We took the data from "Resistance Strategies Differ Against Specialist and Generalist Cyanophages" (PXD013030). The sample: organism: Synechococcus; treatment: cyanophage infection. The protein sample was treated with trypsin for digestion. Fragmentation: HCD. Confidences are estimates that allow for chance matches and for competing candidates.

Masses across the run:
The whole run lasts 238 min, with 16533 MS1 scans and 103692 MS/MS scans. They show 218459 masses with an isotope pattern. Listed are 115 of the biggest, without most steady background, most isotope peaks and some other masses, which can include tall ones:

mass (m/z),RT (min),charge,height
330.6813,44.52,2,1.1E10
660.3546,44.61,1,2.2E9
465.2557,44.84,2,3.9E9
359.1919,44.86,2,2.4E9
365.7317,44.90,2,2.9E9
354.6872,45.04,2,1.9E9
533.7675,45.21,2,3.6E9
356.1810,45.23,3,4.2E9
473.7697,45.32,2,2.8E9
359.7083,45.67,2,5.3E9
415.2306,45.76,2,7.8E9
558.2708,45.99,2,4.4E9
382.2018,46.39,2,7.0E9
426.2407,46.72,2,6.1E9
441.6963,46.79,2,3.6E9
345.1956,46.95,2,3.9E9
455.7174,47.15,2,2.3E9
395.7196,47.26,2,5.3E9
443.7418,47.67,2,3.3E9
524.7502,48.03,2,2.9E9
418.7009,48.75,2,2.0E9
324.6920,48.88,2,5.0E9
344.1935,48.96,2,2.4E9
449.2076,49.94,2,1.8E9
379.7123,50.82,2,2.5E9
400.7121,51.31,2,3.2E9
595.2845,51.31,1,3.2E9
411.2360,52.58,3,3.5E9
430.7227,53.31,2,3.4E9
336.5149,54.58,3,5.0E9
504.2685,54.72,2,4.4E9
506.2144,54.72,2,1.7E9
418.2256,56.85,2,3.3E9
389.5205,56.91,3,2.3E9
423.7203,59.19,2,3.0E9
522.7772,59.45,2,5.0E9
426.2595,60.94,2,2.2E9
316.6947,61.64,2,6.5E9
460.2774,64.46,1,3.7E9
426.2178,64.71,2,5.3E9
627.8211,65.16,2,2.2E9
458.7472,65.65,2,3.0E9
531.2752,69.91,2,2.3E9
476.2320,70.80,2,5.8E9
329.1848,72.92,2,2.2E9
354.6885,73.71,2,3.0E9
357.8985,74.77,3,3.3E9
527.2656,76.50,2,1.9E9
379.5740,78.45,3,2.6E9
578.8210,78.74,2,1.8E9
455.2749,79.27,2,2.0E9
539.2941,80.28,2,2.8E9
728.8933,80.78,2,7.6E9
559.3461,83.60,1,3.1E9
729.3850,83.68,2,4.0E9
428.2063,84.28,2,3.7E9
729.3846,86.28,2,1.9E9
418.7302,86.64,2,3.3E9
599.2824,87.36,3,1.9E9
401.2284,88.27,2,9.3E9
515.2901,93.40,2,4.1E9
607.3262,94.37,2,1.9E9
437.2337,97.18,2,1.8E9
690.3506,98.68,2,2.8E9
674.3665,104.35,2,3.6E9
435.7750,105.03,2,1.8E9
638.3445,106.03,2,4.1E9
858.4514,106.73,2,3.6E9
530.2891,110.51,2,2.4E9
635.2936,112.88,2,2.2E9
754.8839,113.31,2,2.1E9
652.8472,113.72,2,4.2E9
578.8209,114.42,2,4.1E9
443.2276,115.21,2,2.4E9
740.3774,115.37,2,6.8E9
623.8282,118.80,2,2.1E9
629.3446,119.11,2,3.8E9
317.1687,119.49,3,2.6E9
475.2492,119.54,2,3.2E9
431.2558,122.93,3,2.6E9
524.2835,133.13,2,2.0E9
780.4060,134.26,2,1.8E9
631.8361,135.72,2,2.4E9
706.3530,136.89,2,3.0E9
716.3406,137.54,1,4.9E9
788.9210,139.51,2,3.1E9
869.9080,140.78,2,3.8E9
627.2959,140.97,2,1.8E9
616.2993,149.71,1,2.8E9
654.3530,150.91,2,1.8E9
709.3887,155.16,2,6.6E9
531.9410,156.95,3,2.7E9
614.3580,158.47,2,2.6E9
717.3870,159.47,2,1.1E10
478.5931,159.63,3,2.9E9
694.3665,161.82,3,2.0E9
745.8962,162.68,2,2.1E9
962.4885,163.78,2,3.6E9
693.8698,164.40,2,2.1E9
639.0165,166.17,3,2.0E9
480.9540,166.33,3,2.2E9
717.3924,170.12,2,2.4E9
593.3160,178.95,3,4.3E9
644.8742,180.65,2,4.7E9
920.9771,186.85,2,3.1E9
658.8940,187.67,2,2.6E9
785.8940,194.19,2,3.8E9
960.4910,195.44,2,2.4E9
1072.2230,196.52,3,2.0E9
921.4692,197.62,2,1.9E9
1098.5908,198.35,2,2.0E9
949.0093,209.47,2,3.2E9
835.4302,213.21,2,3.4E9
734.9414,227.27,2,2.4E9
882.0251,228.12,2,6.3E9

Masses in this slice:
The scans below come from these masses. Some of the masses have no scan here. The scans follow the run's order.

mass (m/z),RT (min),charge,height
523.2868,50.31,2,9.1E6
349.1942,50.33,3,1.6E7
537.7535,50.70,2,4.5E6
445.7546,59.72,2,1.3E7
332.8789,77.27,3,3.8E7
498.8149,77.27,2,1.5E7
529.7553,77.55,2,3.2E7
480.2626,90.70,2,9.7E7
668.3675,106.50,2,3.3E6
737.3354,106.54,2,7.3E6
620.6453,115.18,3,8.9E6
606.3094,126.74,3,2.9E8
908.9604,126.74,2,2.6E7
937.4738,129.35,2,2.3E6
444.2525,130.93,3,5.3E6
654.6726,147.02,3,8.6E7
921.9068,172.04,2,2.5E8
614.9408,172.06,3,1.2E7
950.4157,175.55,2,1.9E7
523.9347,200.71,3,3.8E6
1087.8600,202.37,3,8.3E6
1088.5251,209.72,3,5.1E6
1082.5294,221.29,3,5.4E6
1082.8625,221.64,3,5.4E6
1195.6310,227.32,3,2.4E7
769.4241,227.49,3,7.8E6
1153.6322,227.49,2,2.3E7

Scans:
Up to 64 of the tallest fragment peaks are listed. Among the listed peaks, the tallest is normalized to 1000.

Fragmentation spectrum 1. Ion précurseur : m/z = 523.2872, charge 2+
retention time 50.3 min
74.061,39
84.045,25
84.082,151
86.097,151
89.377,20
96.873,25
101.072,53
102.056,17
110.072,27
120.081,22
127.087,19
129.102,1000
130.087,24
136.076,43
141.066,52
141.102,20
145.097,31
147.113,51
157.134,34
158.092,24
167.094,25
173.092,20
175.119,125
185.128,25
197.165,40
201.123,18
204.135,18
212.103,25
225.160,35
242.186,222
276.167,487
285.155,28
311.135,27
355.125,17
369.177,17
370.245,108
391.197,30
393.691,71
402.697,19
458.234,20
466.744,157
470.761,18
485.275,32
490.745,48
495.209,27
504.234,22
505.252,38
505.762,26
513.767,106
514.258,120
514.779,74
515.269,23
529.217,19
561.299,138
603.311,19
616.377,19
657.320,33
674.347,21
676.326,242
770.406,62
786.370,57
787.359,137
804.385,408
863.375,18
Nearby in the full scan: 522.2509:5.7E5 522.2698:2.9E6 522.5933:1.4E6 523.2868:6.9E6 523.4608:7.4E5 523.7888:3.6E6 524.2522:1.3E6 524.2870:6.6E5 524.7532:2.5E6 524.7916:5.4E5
Sequences that fit: {"LKQN(deam)GLDTR": "99%"}
Peak identities: 175.12 = y1, 276.17 = y2, 391.20 = y3, 561.30 = y5, 676.33 = y6, 804.39 = y7, 402.70 = y7^2+, 466.74 = y8^2+, 242.19 = b2, 370.25 = b3, 485.28 = b4, 770.41 = b7, 158.09 = y1-NH3, 786.37 = y7-H2O, 787.36 = y7-NH3, 393.69 = y7-H2O^2+, 458.23 = y8-NH3^2+, 225.16 = b2-NH3, 74.06 = Imm-T, 84.05 = Imm-Q-NH3, 84.08 = Imm-K-NH3, 86.10 = Imm-L/I, 101.07 = Imm-Q

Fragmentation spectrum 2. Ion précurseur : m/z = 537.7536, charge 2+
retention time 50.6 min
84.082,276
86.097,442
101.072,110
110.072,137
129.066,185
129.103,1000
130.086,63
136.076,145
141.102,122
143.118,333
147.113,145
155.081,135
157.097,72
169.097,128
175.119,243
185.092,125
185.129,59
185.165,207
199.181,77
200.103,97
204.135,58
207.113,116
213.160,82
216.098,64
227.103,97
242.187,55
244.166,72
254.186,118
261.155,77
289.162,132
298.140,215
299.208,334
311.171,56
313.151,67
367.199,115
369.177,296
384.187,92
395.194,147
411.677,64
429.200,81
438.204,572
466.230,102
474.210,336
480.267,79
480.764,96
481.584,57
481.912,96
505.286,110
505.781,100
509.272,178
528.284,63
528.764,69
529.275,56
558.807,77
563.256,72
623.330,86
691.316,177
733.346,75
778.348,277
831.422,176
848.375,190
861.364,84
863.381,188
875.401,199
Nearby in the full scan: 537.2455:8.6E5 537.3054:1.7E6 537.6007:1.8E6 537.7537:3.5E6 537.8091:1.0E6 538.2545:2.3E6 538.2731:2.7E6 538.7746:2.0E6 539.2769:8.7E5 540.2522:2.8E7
Sequences that fit: {"AGAPSGAAW(ox)DR": "70%", "something else": "30%"}
Peak identities: 175.12 = y1, 563.26 = y4, 691.32 = y6, 778.35 = y7, 875.40 = y8, 438.20 = y8^2+, 129.07 = b2, 200.10 = b3, 384.19 = b5, 474.21 = y3-H2O, 429.20 = y8-H2O^2+, 101.07 = a2, 216.10 = internal-SGA, 313.15 = internal-GAPS

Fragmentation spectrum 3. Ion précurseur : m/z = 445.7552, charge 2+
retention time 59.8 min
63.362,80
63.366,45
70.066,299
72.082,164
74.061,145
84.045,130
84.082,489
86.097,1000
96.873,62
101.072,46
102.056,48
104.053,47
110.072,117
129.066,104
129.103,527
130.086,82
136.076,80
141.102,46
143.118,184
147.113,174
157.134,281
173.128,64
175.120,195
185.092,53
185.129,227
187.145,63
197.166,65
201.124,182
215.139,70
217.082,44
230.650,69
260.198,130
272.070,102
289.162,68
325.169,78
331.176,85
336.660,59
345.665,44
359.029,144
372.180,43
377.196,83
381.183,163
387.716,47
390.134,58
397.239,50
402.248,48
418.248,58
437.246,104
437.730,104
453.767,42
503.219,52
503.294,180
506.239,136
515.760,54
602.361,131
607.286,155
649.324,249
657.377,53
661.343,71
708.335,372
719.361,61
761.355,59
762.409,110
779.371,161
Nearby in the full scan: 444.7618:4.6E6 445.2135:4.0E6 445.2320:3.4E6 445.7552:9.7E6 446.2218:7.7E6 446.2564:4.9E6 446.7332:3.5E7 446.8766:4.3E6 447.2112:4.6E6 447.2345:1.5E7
Sequences that fit: {"KIMEEIK": "95%"}
Peak identities: 147.11 = y1, 260.20 = y2, 649.32 = y5, 325.17 = y5^2+, 762.41 = y6, 129.10 = y1-H2O, 130.09 = y1-NH3, 437.25 = prec-NH3^2+, 372.18 = internal-EEI, 390.13 = internal-MEE, 503.22 = internal-IMEE, 84.05 = Imm-E-H2O, 84.08 = Imm-K-NH3, 86.10 = Imm-L/I, 102.06 = Imm-E, 104.05 = Imm-M

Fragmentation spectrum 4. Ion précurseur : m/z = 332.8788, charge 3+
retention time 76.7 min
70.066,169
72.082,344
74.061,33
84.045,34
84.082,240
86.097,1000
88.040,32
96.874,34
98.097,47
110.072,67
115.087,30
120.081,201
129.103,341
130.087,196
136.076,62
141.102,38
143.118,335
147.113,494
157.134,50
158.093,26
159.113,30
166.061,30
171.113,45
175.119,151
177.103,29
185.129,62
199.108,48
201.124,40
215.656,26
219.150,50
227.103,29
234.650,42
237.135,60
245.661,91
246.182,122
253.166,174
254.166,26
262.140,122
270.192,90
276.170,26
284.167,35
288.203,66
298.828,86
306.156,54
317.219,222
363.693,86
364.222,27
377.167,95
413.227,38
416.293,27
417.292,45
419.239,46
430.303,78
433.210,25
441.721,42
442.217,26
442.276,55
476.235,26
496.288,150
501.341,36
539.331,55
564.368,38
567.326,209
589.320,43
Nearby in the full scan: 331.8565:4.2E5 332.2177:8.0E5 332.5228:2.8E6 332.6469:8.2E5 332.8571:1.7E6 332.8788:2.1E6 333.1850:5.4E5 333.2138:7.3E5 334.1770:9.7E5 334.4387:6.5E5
Sequences that fit: {"LRPEALAVK": "99%"}
Peak identities: 147.11 = y1, 74.06 = y1^2+, 246.18 = y2, 317.22 = y3, 159.11 = y3^2+, 430.30 = y4, 215.66 = y4^2+, 501.34 = y5, 364.22 = y7^2+, 442.28 = y8^2+, 270.19 = b2, 496.29 = b4, 567.33 = b5, 284.17 = b5^2+, 129.10 = y1-H2O, 130.09 = y1-NH3, 253.17 = b2-NH3, 175.12 = b3-H2O^2+, 539.33 = a5, 143.12 = internal-AV-CO, 157.13 = internal-AL-CO, 171.11 = internal-AV, 185.13 = internal-AL, 199.11 = internal-PE-CO, 227.10 = internal-PE, 70.07 = Imm-P, 72.08 = Imm-V, 84.05 = Imm-E-H2O, 84.08 = Imm-K-NH3, 86.10 = Imm-L/I

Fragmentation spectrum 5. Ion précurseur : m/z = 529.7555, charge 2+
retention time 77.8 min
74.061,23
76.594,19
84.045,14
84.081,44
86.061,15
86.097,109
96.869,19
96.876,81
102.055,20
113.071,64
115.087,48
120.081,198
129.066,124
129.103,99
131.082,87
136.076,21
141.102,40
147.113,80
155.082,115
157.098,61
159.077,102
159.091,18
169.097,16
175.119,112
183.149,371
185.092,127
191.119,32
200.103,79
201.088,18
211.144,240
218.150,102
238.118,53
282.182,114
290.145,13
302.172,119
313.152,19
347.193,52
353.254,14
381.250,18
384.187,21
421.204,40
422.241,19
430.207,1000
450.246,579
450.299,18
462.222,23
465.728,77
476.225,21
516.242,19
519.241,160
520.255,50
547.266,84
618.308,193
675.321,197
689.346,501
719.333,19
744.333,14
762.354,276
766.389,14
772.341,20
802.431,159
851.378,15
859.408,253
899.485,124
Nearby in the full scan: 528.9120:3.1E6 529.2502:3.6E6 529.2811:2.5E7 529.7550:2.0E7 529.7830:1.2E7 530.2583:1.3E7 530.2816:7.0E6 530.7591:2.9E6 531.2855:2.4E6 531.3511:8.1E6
Sequences that fit: {"AGAPSGAAWDR": "99%"}
Peak identities: 175.12 = y1, 290.15 = y2, 476.23 = y3, 547.27 = y4, 675.32 = y6, 762.35 = y7, 859.41 = y8, 430.21 = y8^2+, 465.73 = y9^2+, 129.07 = b2, 200.10 = b3, 384.19 = b5, 421.20 = y8-H2O^2+, 313.15 = internal-GAPS, 159.09 = Imm-W
Another precursor seems to contribute: GTPLAVGDEAK (2+), giving 147.11 = y1, 159.08 = b2, 218.15 = y2, 347.19 = y3, 462.22 = y4, 519.24 = y5, 618.31 = y6, 689.35 = y7, 802.43 = y8, 899.49 = y9

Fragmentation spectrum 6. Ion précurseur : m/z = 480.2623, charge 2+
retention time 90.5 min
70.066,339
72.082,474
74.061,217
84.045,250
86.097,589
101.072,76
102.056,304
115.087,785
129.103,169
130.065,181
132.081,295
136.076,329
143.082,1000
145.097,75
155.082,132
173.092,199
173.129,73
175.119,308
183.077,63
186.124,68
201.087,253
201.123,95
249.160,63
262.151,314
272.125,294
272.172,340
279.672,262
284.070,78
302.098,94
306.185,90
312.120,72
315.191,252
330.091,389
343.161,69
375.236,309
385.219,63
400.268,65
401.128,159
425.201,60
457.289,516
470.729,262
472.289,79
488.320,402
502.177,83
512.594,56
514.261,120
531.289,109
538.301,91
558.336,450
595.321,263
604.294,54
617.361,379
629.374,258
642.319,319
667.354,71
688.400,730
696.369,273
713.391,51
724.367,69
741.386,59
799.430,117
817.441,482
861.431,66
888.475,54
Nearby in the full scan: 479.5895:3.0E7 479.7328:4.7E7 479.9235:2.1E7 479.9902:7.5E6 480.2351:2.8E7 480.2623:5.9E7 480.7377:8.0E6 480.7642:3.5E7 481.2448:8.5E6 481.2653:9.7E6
Sequences that fit: {"AAEAELLSR": "99%"}
Peak identities: 175.12 = y1, 262.15 = y2, 375.24 = y3, 488.32 = y4, 617.36 = y5, 688.40 = y6, 817.44 = y7, 888.48 = y8, 143.08 = b2, 272.13 = b3, 343.16 = b4, 799.43 = y7-H2O, 115.09 = a2, 84.05 = Imm-E-H2O, 86.10 = Imm-L/I, 102.06 = Imm-E

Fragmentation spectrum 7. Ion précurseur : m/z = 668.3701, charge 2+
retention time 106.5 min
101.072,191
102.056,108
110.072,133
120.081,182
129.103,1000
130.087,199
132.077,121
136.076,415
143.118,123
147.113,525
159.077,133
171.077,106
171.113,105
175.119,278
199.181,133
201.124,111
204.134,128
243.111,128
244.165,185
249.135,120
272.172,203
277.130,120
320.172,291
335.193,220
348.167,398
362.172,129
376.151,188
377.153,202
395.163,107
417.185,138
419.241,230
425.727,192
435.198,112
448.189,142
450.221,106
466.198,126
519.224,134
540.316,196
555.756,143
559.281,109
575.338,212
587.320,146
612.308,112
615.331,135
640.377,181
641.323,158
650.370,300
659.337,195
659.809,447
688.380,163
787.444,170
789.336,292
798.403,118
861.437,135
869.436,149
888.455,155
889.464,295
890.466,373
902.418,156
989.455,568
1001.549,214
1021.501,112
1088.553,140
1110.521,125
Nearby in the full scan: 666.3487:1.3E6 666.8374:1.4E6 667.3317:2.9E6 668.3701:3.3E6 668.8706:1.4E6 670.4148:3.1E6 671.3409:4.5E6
Sequences that fit: {"ADRFVVVVDSTK": "99%"}
Peak identities: 147.11 = y1, 335.19 = y3, 450.22 = y4, 575.34 = y10^2+, 688.38 = b6, 787.44 = b7, 1001.55 = b9, 129.10 = y1-H2O, 130.09 = y1-NH3, 159.08 = a2, 120.08 = Imm-F

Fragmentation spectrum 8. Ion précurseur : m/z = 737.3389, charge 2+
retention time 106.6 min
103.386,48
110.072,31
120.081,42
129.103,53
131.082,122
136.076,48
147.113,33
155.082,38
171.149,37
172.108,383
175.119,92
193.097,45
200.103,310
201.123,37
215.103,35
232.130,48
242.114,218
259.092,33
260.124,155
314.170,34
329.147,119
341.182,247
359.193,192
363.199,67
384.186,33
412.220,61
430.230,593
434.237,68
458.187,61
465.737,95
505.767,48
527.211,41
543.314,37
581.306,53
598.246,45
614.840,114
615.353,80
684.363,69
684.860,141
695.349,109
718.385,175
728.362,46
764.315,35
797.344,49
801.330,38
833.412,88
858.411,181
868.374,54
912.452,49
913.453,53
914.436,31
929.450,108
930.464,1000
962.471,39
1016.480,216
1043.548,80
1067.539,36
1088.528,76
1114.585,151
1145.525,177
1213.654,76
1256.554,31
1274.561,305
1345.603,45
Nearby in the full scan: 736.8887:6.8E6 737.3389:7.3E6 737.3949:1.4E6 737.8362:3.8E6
Sequences that fit: {"(cam)-AAEESAYNFASTR": "85%", "something else": "15%"}
Peak identities: 175.12 = y1, 363.20 = y3, 434.24 = y4, 581.31 = y5, 695.35 = y6, 858.41 = y7, 929.45 = y8, 1016.48 = y9, 1145.53 = y10, 1274.56 = y11, 1345.60 = y12, 200.10 = b2, 329.15 = b3, 458.19 = b4, 1256.55 = y11-H2O, 527.21 = b5-H2O, 598.25 = b6-H2O, 172.11 = a2, 242.11 = internal-AST-H2O, 260.12 = internal-AST, 120.08 = Imm-F, 136.08 = Imm-Y

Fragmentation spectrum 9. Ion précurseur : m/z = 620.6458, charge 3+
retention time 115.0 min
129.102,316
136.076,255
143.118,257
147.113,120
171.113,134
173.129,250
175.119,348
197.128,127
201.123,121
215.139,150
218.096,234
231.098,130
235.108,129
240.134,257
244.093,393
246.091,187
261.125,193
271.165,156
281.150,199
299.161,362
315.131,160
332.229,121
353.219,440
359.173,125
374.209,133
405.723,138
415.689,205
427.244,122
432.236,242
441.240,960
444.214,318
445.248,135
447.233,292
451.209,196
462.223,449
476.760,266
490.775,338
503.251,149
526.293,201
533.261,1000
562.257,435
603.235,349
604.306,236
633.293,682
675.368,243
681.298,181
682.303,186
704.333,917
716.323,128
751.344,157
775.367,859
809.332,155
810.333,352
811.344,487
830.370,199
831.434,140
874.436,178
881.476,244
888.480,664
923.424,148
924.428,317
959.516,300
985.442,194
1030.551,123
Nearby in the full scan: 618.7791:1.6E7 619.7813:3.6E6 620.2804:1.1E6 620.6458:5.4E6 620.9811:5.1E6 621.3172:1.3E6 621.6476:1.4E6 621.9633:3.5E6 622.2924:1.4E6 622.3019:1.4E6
Sequences that fit: {"(carb)-MAIDEINAAGGVEVDGKK": "80%", "something else": "20%"}
Peak identities: 147.11 = y1, 332.23 = y3, 675.37 = y6, 888.48 = y9, 959.52 = y10, 1030.55 = y11, 246.09 = b2, 359.17 = b3, 716.32 = b6, 830.37 = b7, 129.10 = y1-H2O, 218.10 = a2

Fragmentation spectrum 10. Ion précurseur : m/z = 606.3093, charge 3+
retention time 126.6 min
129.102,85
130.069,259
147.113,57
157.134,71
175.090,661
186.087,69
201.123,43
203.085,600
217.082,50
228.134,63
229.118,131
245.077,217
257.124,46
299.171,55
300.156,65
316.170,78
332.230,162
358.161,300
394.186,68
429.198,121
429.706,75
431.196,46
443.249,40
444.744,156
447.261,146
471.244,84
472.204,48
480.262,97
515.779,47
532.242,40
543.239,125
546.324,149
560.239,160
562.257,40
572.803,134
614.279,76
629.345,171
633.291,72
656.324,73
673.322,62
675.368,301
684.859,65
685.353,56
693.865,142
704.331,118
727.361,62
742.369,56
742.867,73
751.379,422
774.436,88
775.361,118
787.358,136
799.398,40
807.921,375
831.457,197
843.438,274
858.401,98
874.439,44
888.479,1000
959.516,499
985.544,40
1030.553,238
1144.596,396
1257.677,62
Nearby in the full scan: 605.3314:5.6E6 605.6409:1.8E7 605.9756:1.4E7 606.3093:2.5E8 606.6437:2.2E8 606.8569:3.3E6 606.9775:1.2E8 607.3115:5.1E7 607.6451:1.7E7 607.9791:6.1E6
Sequences that fit: {"MAIDEINAAGGVEVDGKK": "99%"}
Peak identities: 147.11 = y1, 332.23 = y3, 447.26 = y4, 546.32 = y5, 675.37 = y6, 774.44 = y7, 831.46 = y8, 888.48 = y9, 444.74 = y9^2+, 959.52 = y10, 480.26 = y10^2+, 1030.55 = y11, 515.78 = y11^2+, 1144.60 = y12, 572.80 = y12^2+, 1257.68 = y13, 629.35 = y13^2+, 693.87 = y14^2+, 751.38 = y15^2+, 807.92 = y16^2+, 843.44 = y17^2+, 203.09 = b2, 316.17 = b3, 431.20 = b4, 560.24 = b5, 673.32 = b6, 787.36 = b7, 858.40 = b8, 129.10 = y1-H2O, 684.86 = y14-H2O^2+, 685.35 = y14-NH3^2+, 742.37 = y15-H2O^2+, 742.87 = y15-NH3^2+, 175.09 = a2, 532.24 = a5, 186.09 = internal-NA, 201.12 = internal-ID-CO, 217.08 = internal-DE-CO, 228.13 = internal-IN, 229.12 = internal-ID, 245.08 = internal-DE, 257.12 = internal-NAA, 299.17 = internal-INA, 300.16 = internal-AID, 358.16 = internal-IDE, 429.20 = internal-AIDE, 471.24 = internal-IDEI, 472.20 = internal-DEIN

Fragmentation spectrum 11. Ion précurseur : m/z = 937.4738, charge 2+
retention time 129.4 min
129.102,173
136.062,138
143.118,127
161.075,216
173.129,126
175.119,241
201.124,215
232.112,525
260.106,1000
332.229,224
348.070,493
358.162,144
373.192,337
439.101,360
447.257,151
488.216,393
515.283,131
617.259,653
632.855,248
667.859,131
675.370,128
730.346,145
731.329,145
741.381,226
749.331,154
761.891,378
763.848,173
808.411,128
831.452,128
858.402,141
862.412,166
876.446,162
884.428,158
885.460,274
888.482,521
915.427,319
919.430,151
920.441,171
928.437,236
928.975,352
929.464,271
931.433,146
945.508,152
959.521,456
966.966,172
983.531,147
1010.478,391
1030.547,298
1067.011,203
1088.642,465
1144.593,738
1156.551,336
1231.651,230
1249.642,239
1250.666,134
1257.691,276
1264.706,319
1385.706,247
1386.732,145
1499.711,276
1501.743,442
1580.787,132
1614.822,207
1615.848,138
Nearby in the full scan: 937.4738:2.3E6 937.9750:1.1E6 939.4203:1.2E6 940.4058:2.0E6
Relative to scan 10, this peptide measures about 57.03 Da heavier. Shared peaks include scan 10's y4, y6, y8, y9, y10, y11, y12 and y13. Shifted by that mass: scan 10's b2 to 260.11, b3 to 373.19, b4 to 488.22, b5 to 617.26, b6 to 730.35.
Sequences that fit: {"(cam)-MAIDEINAAGGVEVDGKK": "70%", "M(cam)AIDEINAAGGVEVDGKK": "5%", "something else": "25%"}
Same sequence; the site is what is uncertain.
Peak identities (top candidate): 332.23 = y3, 447.26 = y4, 675.37 = y6, 831.45 = y8, 888.48 = y9, 959.52 = y10, 1030.55 = y11, 1144.59 = y12, 1257.69 = y13, 1386.73 = y14, 1501.74 = y15, 1614.82 = y16, 260.11 = b2, 373.19 = b3, 488.22 = b4, 617.26 = b5, 730.35 = b6, 915.43 = b8, 129.10 = y1-H2O, 161.08 = a1, 232.11 = a2, 928.98 = prec-NH3^2+, 358.16 = internal-IDE

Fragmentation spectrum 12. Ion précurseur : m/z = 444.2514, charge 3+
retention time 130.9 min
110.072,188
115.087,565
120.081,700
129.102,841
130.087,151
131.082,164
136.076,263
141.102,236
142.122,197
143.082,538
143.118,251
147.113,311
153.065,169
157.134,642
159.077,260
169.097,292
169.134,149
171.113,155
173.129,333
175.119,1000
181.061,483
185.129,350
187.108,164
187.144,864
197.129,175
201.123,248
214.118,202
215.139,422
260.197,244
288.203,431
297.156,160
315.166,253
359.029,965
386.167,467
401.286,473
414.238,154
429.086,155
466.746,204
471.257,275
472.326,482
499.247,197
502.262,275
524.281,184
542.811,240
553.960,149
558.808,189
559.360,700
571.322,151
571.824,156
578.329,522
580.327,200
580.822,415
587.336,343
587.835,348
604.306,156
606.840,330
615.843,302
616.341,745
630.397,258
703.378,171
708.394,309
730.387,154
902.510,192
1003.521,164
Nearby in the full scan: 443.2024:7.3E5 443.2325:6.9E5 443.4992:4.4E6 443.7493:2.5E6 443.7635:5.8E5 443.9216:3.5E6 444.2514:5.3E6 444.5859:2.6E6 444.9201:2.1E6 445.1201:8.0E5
Sequences that fit: {"LTIATTHFGELK": "99%"}
Peak identities: 147.11 = y1, 260.20 = y2, 730.39 = y6, 466.75 = y8^2+, 1003.52 = y9, 502.26 = y9^2+, 558.81 = y10^2+, 215.14 = b2, 129.10 = y1-H2O, 130.09 = y1-NH3, 197.13 = b2-H2O, 187.14 = a2, 110.07 = Imm-H, 120.08 = Imm-F
Another precursor seems to contribute: AAATISANASAIIR (3+), giving 143.08 = b2, 175.12 = y1, 214.12 = b3, 288.20 = y2, 315.17 = b4, 401.29 = y3, 472.33 = y4, 559.36 = y5, 630.40 = y6, 902.51 = y9

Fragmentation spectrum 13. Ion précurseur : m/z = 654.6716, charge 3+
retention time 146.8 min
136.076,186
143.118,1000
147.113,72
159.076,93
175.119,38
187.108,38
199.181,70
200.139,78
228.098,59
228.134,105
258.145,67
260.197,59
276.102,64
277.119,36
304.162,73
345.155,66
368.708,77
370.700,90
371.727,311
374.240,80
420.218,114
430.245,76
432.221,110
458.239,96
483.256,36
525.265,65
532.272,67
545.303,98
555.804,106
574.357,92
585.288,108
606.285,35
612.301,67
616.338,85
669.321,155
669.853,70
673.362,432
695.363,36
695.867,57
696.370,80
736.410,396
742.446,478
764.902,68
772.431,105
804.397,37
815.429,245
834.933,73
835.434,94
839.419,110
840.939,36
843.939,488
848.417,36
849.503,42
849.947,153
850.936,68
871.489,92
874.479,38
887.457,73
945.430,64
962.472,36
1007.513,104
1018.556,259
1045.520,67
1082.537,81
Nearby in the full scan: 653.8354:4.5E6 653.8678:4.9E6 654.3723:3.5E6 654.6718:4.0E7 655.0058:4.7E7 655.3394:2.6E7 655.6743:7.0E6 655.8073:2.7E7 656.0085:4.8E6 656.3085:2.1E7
Sequences that fit: {"SAVGYQPTLGTDVGALQER": "99%"}
Peak identities: 175.12 = y1, 304.16 = y2, 432.22 = y3, 545.30 = y4, 616.34 = y5, 673.36 = y6, 772.43 = y7, 887.46 = y8, 1045.52 = y10, 159.08 = b2, 258.15 = b3, 606.29 = b6, 804.40 = b8, 669.85 = y13-H2O^2+, 843.94 = y16-H2O^2+, 228.13 = internal-AVG, 585.29 = internal-PTLGTD, 136.08 = Imm-Y

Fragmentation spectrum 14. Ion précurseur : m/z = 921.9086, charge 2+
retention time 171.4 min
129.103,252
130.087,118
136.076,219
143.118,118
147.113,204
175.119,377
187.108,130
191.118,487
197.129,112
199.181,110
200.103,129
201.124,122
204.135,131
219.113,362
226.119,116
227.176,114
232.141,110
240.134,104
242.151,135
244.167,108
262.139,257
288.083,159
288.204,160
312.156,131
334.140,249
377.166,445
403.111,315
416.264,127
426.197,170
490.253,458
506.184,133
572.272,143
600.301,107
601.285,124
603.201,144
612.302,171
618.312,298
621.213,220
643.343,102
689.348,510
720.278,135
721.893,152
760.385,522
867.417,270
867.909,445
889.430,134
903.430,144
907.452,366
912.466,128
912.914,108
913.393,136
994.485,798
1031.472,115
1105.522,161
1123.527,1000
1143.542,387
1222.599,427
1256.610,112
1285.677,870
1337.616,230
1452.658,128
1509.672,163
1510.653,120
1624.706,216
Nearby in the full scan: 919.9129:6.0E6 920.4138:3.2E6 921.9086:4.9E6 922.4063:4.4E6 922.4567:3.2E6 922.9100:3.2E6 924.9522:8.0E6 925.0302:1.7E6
Sequences that fit: {"FADGDDVESFAAQIDDK": "99%"}
Peak identities: 147.11 = y1, 262.14 = y2, 377.17 = y3, 490.25 = y4, 618.31 = y5, 689.35 = y6, 760.39 = y7, 907.45 = y8, 994.49 = y9, 1123.53 = y10, 1222.60 = y11, 1337.62 = y12, 1452.66 = y13, 1509.67 = y14, 1624.71 = y15, 219.11 = b2, 334.14 = b3, 506.18 = b5, 621.21 = b6, 720.28 = b7, 129.10 = y1-H2O, 130.09 = y1-NH3, 600.30 = y5-H2O, 601.29 = y5-NH3, 889.43 = y8-H2O, 1105.52 = y10-H2O, 603.20 = b6-H2O, 191.12 = a2, 912.91 = prec-H2O^2+, 913.39 = prec-NH3^2+, 200.10 = internal-AQ, 242.15 = internal-QI, 288.08 = internal-DGD, 403.11 = internal-DGDD

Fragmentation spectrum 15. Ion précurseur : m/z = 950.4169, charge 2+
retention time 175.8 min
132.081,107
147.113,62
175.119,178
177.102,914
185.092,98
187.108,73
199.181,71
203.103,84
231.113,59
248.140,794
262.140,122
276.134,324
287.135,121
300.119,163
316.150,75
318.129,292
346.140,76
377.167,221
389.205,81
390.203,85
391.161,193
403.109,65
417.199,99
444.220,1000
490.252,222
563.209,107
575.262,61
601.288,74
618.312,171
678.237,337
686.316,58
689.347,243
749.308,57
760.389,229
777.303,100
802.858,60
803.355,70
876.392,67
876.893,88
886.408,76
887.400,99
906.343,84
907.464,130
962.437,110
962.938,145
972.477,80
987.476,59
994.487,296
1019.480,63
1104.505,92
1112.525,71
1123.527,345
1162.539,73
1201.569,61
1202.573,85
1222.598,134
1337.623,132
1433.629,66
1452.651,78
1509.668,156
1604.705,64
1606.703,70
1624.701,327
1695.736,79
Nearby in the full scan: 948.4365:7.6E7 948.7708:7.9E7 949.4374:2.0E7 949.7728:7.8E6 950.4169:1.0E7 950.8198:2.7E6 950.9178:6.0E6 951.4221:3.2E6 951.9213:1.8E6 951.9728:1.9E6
Relative to scan 14, the neutral mass is about 57.02 Da heavier. The peaks in common include scan 14's y7, y9, y10, y11, y12, y13, y14 and y15. Shifted by that mass: scan 14's b2 to 276.13, b3 to 391.16, b5 to 563.21, b6 to 678.24, b7 to 777.30.
Sequences that fit: {"(cam)-FADGDDVESFAAQIDDK": "70%", "something else": "30%"}
Peak identities: 147.11 = y1, 262.14 = y2, 377.17 = y3, 490.25 = y4, 618.31 = y5, 689.35 = y6, 760.39 = y7, 994.49 = y9, 1123.53 = y10, 1222.60 = y11, 1337.62 = y12, 1452.65 = y13, 1509.67 = y14, 1624.70 = y15, 1695.74 = y16, 276.13 = b2, 391.16 = b3, 563.21 = b5, 678.24 = b6, 777.30 = b7, 906.34 = b8, 601.29 = y5-NH3, 177.10 = a1, 248.14 = a2, 749.31 = a7, 316.15 = internal-VES, 403.11 = internal-DGDD

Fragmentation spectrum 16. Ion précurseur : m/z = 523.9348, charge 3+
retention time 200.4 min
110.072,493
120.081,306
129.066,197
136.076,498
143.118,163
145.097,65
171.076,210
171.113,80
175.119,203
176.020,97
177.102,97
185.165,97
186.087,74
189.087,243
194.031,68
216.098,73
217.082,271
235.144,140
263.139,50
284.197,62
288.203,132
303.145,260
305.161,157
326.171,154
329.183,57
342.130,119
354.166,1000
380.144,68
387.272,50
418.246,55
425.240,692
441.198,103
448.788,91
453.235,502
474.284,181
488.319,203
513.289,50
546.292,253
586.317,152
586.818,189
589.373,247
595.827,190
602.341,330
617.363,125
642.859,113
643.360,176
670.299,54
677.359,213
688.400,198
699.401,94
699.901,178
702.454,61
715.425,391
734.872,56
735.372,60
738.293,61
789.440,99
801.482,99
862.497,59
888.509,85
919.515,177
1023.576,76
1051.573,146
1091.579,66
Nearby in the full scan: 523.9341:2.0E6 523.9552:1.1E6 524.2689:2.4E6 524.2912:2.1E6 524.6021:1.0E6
Sequences that fit: {"TDYVAFRPFGIHF": "80%", "something else": "20%"}
Peak identities: 303.15 = y2, 1091.58 = y9, 546.29 = y9^2+, 595.83 = y10^2+, 677.36 = y11^2+, 734.87 = y12^2+, 217.08 = b2, 380.14 = b3, 189.09 = a2, 474.28 = internal-VAFR, 110.07 = Imm-H, 120.08 = Imm-F, 136.08 = Imm-Y, 735.37 = y12^2+ 13C

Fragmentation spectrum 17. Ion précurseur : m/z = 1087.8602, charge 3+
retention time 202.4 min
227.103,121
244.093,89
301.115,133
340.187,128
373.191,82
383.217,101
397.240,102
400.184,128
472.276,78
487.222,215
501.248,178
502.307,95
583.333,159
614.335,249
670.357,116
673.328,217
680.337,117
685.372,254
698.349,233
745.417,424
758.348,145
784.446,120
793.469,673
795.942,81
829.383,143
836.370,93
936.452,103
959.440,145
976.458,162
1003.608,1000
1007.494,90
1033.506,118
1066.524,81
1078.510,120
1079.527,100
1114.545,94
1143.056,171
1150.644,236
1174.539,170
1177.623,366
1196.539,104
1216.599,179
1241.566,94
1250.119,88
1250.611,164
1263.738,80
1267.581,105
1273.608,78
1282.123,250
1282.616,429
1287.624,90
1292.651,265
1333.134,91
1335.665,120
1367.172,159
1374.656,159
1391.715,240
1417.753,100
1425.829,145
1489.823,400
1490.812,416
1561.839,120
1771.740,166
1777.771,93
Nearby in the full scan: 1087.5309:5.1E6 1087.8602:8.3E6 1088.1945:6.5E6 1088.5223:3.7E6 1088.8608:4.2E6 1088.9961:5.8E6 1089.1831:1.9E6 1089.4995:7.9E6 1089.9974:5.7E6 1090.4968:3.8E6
Sequences that fit: {"VGAGDQGIMFGYAC(cam)NETPELM(ox)PLPISLAHR via the M+1 peak": "99%"}
Peak identities: 383.22 = y3, 583.33 = y5, 793.47 = y7, 397.24 = y7^2+, 1003.61 = y9, 502.31 = y9^2+, 1150.64 = y10, 1263.74 = y11, 1489.82 = y13, 745.42 = y13^2+, 795.94 = y14^2+, 1114.55 = y19^2+, 1143.06 = y20^2+, 1216.60 = y21^2+, 1282.12 = y22^2+, 1367.17 = y24^2+, 400.18 = b5, 698.35 = b8, 829.38 = b9, 976.46 = b10, 1196.54 = b12, 1267.58 = b13, 1771.74 = b17, 1425.83 = y13-CH4SO, 1250.12 = y22-CH4SO^2+, 1273.61 = y22-NH3^2+, 680.34 = b8-H2O, 959.44 = b10-NH3, 670.36 = a8, 227.10 = internal-PE, 244.09 = internal-DQ, 301.12 = internal-GDQ, 340.19 = internal-PEL, 487.22 = internal-PELM(ox), 1250.61 = y22-CH4SO^2+ 13C, 1282.62 = y22^2+ 13C

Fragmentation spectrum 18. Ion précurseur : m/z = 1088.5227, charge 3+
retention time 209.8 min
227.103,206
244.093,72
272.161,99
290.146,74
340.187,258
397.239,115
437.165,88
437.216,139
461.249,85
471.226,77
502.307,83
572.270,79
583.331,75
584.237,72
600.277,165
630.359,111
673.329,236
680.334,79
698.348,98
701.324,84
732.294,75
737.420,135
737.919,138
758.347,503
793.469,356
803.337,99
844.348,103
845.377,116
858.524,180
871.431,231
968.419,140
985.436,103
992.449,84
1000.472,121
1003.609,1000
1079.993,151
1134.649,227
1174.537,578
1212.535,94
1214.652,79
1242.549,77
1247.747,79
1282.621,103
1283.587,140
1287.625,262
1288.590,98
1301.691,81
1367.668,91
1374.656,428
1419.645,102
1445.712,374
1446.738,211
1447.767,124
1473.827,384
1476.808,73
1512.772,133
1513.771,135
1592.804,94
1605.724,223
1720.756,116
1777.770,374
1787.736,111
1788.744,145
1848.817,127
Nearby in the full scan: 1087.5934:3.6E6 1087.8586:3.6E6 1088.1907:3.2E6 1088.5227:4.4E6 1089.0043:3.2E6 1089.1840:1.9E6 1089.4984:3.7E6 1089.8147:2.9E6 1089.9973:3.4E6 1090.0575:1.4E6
Sequences that fit: {"VGAGDQGIM(ox)FGYAC(cam)N(deam)ETPELMPLPISLAHR via the M+2 peak": "90%"}
Peak identities: 583.33 = y5, 793.47 = y7, 397.24 = y7^2+, 1003.61 = y9, 502.31 = y9^2+, 1134.65 = y10, 1247.75 = y11, 1473.83 = y13, 737.42 = y13^2+, 1282.62 = y22^2+, 1367.67 = y24^2+, 698.35 = b8, 845.38 = b9, 992.45 = b10, 1212.54 = b12, 1283.59 = b13, 1788.74 = b17, 680.33 = b8-H2O, 244.09 = internal-AGD, 272.16 = internal-SLA, 340.19 = internal-PEL, 471.23 = internal-PELM, 737.92 = y13^2+ 13C

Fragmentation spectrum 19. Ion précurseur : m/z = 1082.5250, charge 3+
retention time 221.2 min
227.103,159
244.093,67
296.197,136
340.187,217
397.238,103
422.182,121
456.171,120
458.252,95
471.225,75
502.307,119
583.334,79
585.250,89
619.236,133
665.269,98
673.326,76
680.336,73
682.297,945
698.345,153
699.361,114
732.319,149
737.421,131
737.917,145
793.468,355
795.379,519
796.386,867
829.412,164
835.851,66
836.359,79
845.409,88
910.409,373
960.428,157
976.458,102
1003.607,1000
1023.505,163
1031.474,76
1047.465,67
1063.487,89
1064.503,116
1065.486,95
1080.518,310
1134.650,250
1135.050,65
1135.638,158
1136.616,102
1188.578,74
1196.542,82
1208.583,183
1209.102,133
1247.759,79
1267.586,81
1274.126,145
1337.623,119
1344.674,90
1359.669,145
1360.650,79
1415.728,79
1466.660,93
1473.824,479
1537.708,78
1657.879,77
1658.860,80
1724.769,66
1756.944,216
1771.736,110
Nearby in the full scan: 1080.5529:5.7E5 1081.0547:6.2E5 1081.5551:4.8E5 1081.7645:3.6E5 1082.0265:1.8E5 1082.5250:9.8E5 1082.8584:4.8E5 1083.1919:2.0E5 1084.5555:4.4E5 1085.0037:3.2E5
Sequences that fit: {"VGAGDQGIMFGYAC(cam)NETPELMPLPISLAHR via the M+1 peak": "90%"}
Peak identities: 583.33 = y5, 793.47 = y7, 397.24 = y7^2+, 1003.61 = y9, 502.31 = y9^2+, 1134.65 = y10, 1473.82 = y13, 737.42 = y13^2+, 1135.05 = y20^2+, 1208.58 = y21^2+, 1274.13 = y22^2+, 698.35 = b8, 976.46 = b10, 1196.54 = b12, 1267.59 = b13, 1771.74 = b17, 680.34 = b8-H2O, 244.09 = internal-AGD, 340.19 = internal-PEL, 471.23 = internal-PELM, 737.92 = y13^2+ 13C

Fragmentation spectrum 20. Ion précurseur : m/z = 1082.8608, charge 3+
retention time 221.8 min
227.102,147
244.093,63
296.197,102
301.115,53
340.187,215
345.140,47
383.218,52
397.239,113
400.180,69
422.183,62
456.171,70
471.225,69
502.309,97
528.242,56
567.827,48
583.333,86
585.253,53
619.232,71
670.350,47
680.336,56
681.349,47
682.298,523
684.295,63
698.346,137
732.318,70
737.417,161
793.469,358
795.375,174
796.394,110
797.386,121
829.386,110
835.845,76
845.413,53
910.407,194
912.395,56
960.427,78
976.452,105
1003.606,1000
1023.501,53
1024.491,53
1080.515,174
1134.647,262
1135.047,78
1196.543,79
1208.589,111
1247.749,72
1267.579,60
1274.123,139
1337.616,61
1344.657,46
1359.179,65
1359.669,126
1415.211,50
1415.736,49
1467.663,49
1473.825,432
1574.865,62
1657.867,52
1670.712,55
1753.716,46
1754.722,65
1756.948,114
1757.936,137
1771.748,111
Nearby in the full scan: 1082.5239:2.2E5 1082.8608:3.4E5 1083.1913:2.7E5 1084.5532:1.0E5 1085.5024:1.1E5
Sequences that fit: {"VGAGDQGIMFGYAC(cam)NETPELMPLPISLAHR via the M+2 peak": "99%"}
Peak identities: 383.22 = y3, 583.33 = y5, 793.47 = y7, 397.24 = y7^2+, 1003.61 = y9, 502.31 = y9^2+, 1134.65 = y10, 567.83 = y10^2+, 1247.75 = y11, 1473.83 = y13, 737.42 = y13^2+, 1574.87 = y14, 1135.05 = y20^2+, 1208.59 = y21^2+, 1274.12 = y22^2+, 1359.18 = y24^2+, 400.18 = b5, 528.24 = b6, 585.25 = b7, 698.35 = b8, 829.39 = b9, 976.45 = b10, 1196.54 = b12, 1267.58 = b13, 1670.71 = b16, 1771.75 = b17, 680.34 = b8-H2O, 1753.72 = b17-H2O, 1754.72 = b17-NH3, 670.35 = a8, 227.10 = internal-PE, 244.09 = internal-DQ, 301.12 = internal-GDQ, 340.19 = internal-PEL, 345.14 = internal-NET, 471.23 = internal-PELM, 1359.67 = y24^2+ 13C

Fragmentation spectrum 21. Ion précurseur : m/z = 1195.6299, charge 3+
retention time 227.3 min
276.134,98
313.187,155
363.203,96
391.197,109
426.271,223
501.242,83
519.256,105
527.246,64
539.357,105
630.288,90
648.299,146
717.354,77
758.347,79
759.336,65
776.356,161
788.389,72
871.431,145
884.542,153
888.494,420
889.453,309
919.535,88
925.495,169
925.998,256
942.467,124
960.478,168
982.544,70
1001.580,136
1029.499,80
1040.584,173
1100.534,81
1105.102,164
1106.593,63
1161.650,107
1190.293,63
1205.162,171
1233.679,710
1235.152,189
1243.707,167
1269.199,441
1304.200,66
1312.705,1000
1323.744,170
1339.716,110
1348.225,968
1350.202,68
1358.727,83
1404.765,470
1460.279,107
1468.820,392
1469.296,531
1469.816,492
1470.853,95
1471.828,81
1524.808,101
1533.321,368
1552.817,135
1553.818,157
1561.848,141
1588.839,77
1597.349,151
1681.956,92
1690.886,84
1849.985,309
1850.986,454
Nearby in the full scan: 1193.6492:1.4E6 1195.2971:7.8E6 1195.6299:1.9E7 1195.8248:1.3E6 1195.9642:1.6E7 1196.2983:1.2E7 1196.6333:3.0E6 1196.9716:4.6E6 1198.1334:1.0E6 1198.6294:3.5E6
Sequences that fit: {"TAAFQEQLASAGSLENQRPILDEILPEAFAVVR via the M+1 peak": "99%"}
Peak identities: 888.49 = y8, 1001.58 = y9, 1243.71 = y11, 1358.73 = y12, 1471.83 = y13, 1681.96 = y15, 919.54 = y16^2+, 1040.58 = y18^2+, 1105.10 = y19^2+, 1161.65 = y20^2+, 1205.16 = y21^2+, 1233.68 = y22^2+, 1269.20 = y23^2+, 1312.71 = y24^2+, 1348.23 = y25^2+, 1404.77 = y26^2+, 1533.32 = y28^2+, 1597.35 = y29^2+, 391.20 = b4, 519.26 = b5, 648.30 = b6, 776.36 = b7, 889.45 = b8, 960.48 = b9, 1304.20 = y24-NH3^2+, 1460.28 = y27-NH3^2+, 1524.81 = y28-NH3^2+, 1588.84 = y29-NH3^2+, 501.24 = b5-H2O, 630.29 = b6-H2O, 758.35 = b7-H2O, 759.34 = b7-NH3, 871.43 = b8-H2O, 942.47 = b9-H2O, 1029.50 = b10-H2O, 1100.53 = b11-H2O, 363.20 = a4, 276.13 = internal-FQ, 313.19 = internal-QLA

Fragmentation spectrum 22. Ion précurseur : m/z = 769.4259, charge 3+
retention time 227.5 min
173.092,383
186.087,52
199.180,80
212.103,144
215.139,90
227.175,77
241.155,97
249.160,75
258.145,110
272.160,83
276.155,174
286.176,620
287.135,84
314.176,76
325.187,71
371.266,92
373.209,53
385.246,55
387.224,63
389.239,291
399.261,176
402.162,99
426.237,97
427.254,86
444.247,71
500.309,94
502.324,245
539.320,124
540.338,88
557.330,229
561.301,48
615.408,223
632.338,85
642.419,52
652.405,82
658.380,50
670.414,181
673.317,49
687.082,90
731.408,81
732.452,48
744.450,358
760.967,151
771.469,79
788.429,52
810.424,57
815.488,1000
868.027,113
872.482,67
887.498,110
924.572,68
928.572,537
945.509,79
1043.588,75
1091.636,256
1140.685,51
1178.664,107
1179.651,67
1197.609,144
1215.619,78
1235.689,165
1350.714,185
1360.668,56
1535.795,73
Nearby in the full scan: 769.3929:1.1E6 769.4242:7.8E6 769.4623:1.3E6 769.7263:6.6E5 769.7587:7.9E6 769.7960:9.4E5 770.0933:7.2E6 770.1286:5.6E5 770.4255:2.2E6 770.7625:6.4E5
Sequences that fit: {"TALITGITGQDGSYLAELLLEK": "99%"}
Peak identities: 276.16 = y2, 389.24 = y3, 502.32 = y4, 615.41 = y5, 744.45 = y6, 815.49 = y7, 928.57 = y8, 1091.64 = y9, 1178.66 = y10, 1235.69 = y11, 1350.71 = y12, 1535.80 = y14, 173.09 = b2, 286.18 = b3, 399.26 = b4, 500.31 = b5, 557.33 = b6, 670.41 = b7, 771.47 = b8, 1215.62 = b13, 258.15 = y2-H2O, 539.32 = b6-H2O, 652.41 = b7-H2O, 1197.61 = b13-H2O, 1360.67 = b14-H2O, 371.27 = a4, 642.42 = a7, 186.09 = internal-GQ, 199.18 = internal-LI-CO, 215.14 = internal-IT, 227.18 = internal-LI, 272.16 = internal-ITG, 287.14 = internal-TGQ, 373.21 = internal-TGIT, 385.25 = internal-LITG, 402.16 = internal-TGQD, 427.25 = internal-LAEL

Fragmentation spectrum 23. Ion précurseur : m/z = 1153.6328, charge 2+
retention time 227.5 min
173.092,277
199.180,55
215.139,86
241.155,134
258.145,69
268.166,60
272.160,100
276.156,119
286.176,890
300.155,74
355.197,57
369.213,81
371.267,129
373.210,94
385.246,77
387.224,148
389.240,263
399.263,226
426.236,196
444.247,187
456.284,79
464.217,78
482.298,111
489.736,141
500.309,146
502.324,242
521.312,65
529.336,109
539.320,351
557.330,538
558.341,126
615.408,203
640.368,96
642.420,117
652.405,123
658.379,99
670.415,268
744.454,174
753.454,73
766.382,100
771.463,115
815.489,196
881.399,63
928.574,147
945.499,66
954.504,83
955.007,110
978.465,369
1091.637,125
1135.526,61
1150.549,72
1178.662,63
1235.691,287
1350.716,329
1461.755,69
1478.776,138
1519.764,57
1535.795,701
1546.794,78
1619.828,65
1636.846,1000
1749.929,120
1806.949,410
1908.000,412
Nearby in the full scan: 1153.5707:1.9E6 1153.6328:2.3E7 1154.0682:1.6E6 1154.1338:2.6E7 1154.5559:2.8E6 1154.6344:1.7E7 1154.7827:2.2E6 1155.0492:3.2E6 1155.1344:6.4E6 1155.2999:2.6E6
The same neutral mass as scan 22, in a different charge state and at about the same time. The peaks in common include scan 22's y6, y7, y8, y9, y10, y11, y12 and y14.
Sequences that fit: {"TALITGITGQDGSYLAELLLEK": "99%"}
Peak identities: 276.16 = y2, 389.24 = y3, 502.32 = y4, 615.41 = y5, 744.45 = y6, 815.49 = y7, 928.57 = y8, 1091.64 = y9, 1178.66 = y10, 1235.69 = y11, 1350.72 = y12, 1478.78 = y13, 1535.80 = y14, 1636.85 = y15, 1749.93 = y16, 1806.95 = y17, 1908.00 = y18, 954.50 = y18^2+, 173.09 = b2, 286.18 = b3, 399.26 = b4, 500.31 = b5, 557.33 = b6, 670.42 = b7, 771.46 = b8, 258.15 = y2-H2O, 1461.76 = y13-NH3, 1619.83 = y15-NH3, 945.50 = y18-H2O^2+, 268.17 = b3-H2O, 482.30 = b5-H2O, 539.32 = b6-H2O, 652.41 = b7-H2O, 753.45 = b8-H2O, 371.27 = a4, 529.34 = a6, 642.42 = a7, 215.14 = internal-IT, 272.16 = internal-ITG, 373.21 = internal-TGIT, 385.25 = internal-LITG, 955.01 = y18^2+ 13C

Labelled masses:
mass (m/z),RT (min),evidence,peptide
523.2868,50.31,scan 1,LKQN(deam)GLDTR
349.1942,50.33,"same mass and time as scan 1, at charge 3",LKQN(deam)GLDTR
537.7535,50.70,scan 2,AGAPSGAAW(ox)DR (uncertain)
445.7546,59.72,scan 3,KIMEEIK
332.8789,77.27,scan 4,LRPEALAVK
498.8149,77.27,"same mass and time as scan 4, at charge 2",LRPEALAVK
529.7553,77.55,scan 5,AGAPSGAAWDR
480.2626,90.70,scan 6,AAEAELLSR
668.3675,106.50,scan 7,ADRFVVVVDSTK
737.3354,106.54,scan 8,(cam)-AAEESAYNFASTR
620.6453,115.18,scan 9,(carb)-MAIDEINAAGGVEVDGKK (uncertain)
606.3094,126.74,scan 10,MAIDEINAAGGVEVDGKK
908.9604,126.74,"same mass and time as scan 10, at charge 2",MAIDEINAAGGVEVDGKK
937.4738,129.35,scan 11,(cam)-MAIDEINAAGGVEVDGKK (uncertain)
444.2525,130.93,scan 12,LTIATTHFGELK
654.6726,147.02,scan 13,SAVGYQPTLGTDVGALQER
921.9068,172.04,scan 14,FADGDDVESFAAQIDDK
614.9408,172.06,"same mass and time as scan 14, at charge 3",FADGDDVESFAAQIDDK
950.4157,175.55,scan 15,(cam)-FADGDDVESFAAQIDDK (uncertain)
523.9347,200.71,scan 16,TDYVAFRPFGIHF (uncertain)
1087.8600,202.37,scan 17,VGAGDQGIMFGYAC(cam)NETPELM(ox)PLPISLAHR via the M+1 peak
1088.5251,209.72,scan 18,VGAGDQGIM(ox)FGYAC(cam)N(deam)ETPELMPLPISLAHR via the M+2 peak
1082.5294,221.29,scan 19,VGAGDQGIMFGYAC(cam)NETPELMPLPISLAHR via the M+1 peak
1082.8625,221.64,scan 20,VGAGDQGIMFGYAC(cam)NETPELMPLPISLAHR via the M+2 peak
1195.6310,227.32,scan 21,TAAFQEQLASAGSLENQRPILDEILPEAFAVVR via the M+1 peak
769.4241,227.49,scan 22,TALITGITGQDGSYLAELLLEK
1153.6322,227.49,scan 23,TALITGITGQDGSYLAELLLEK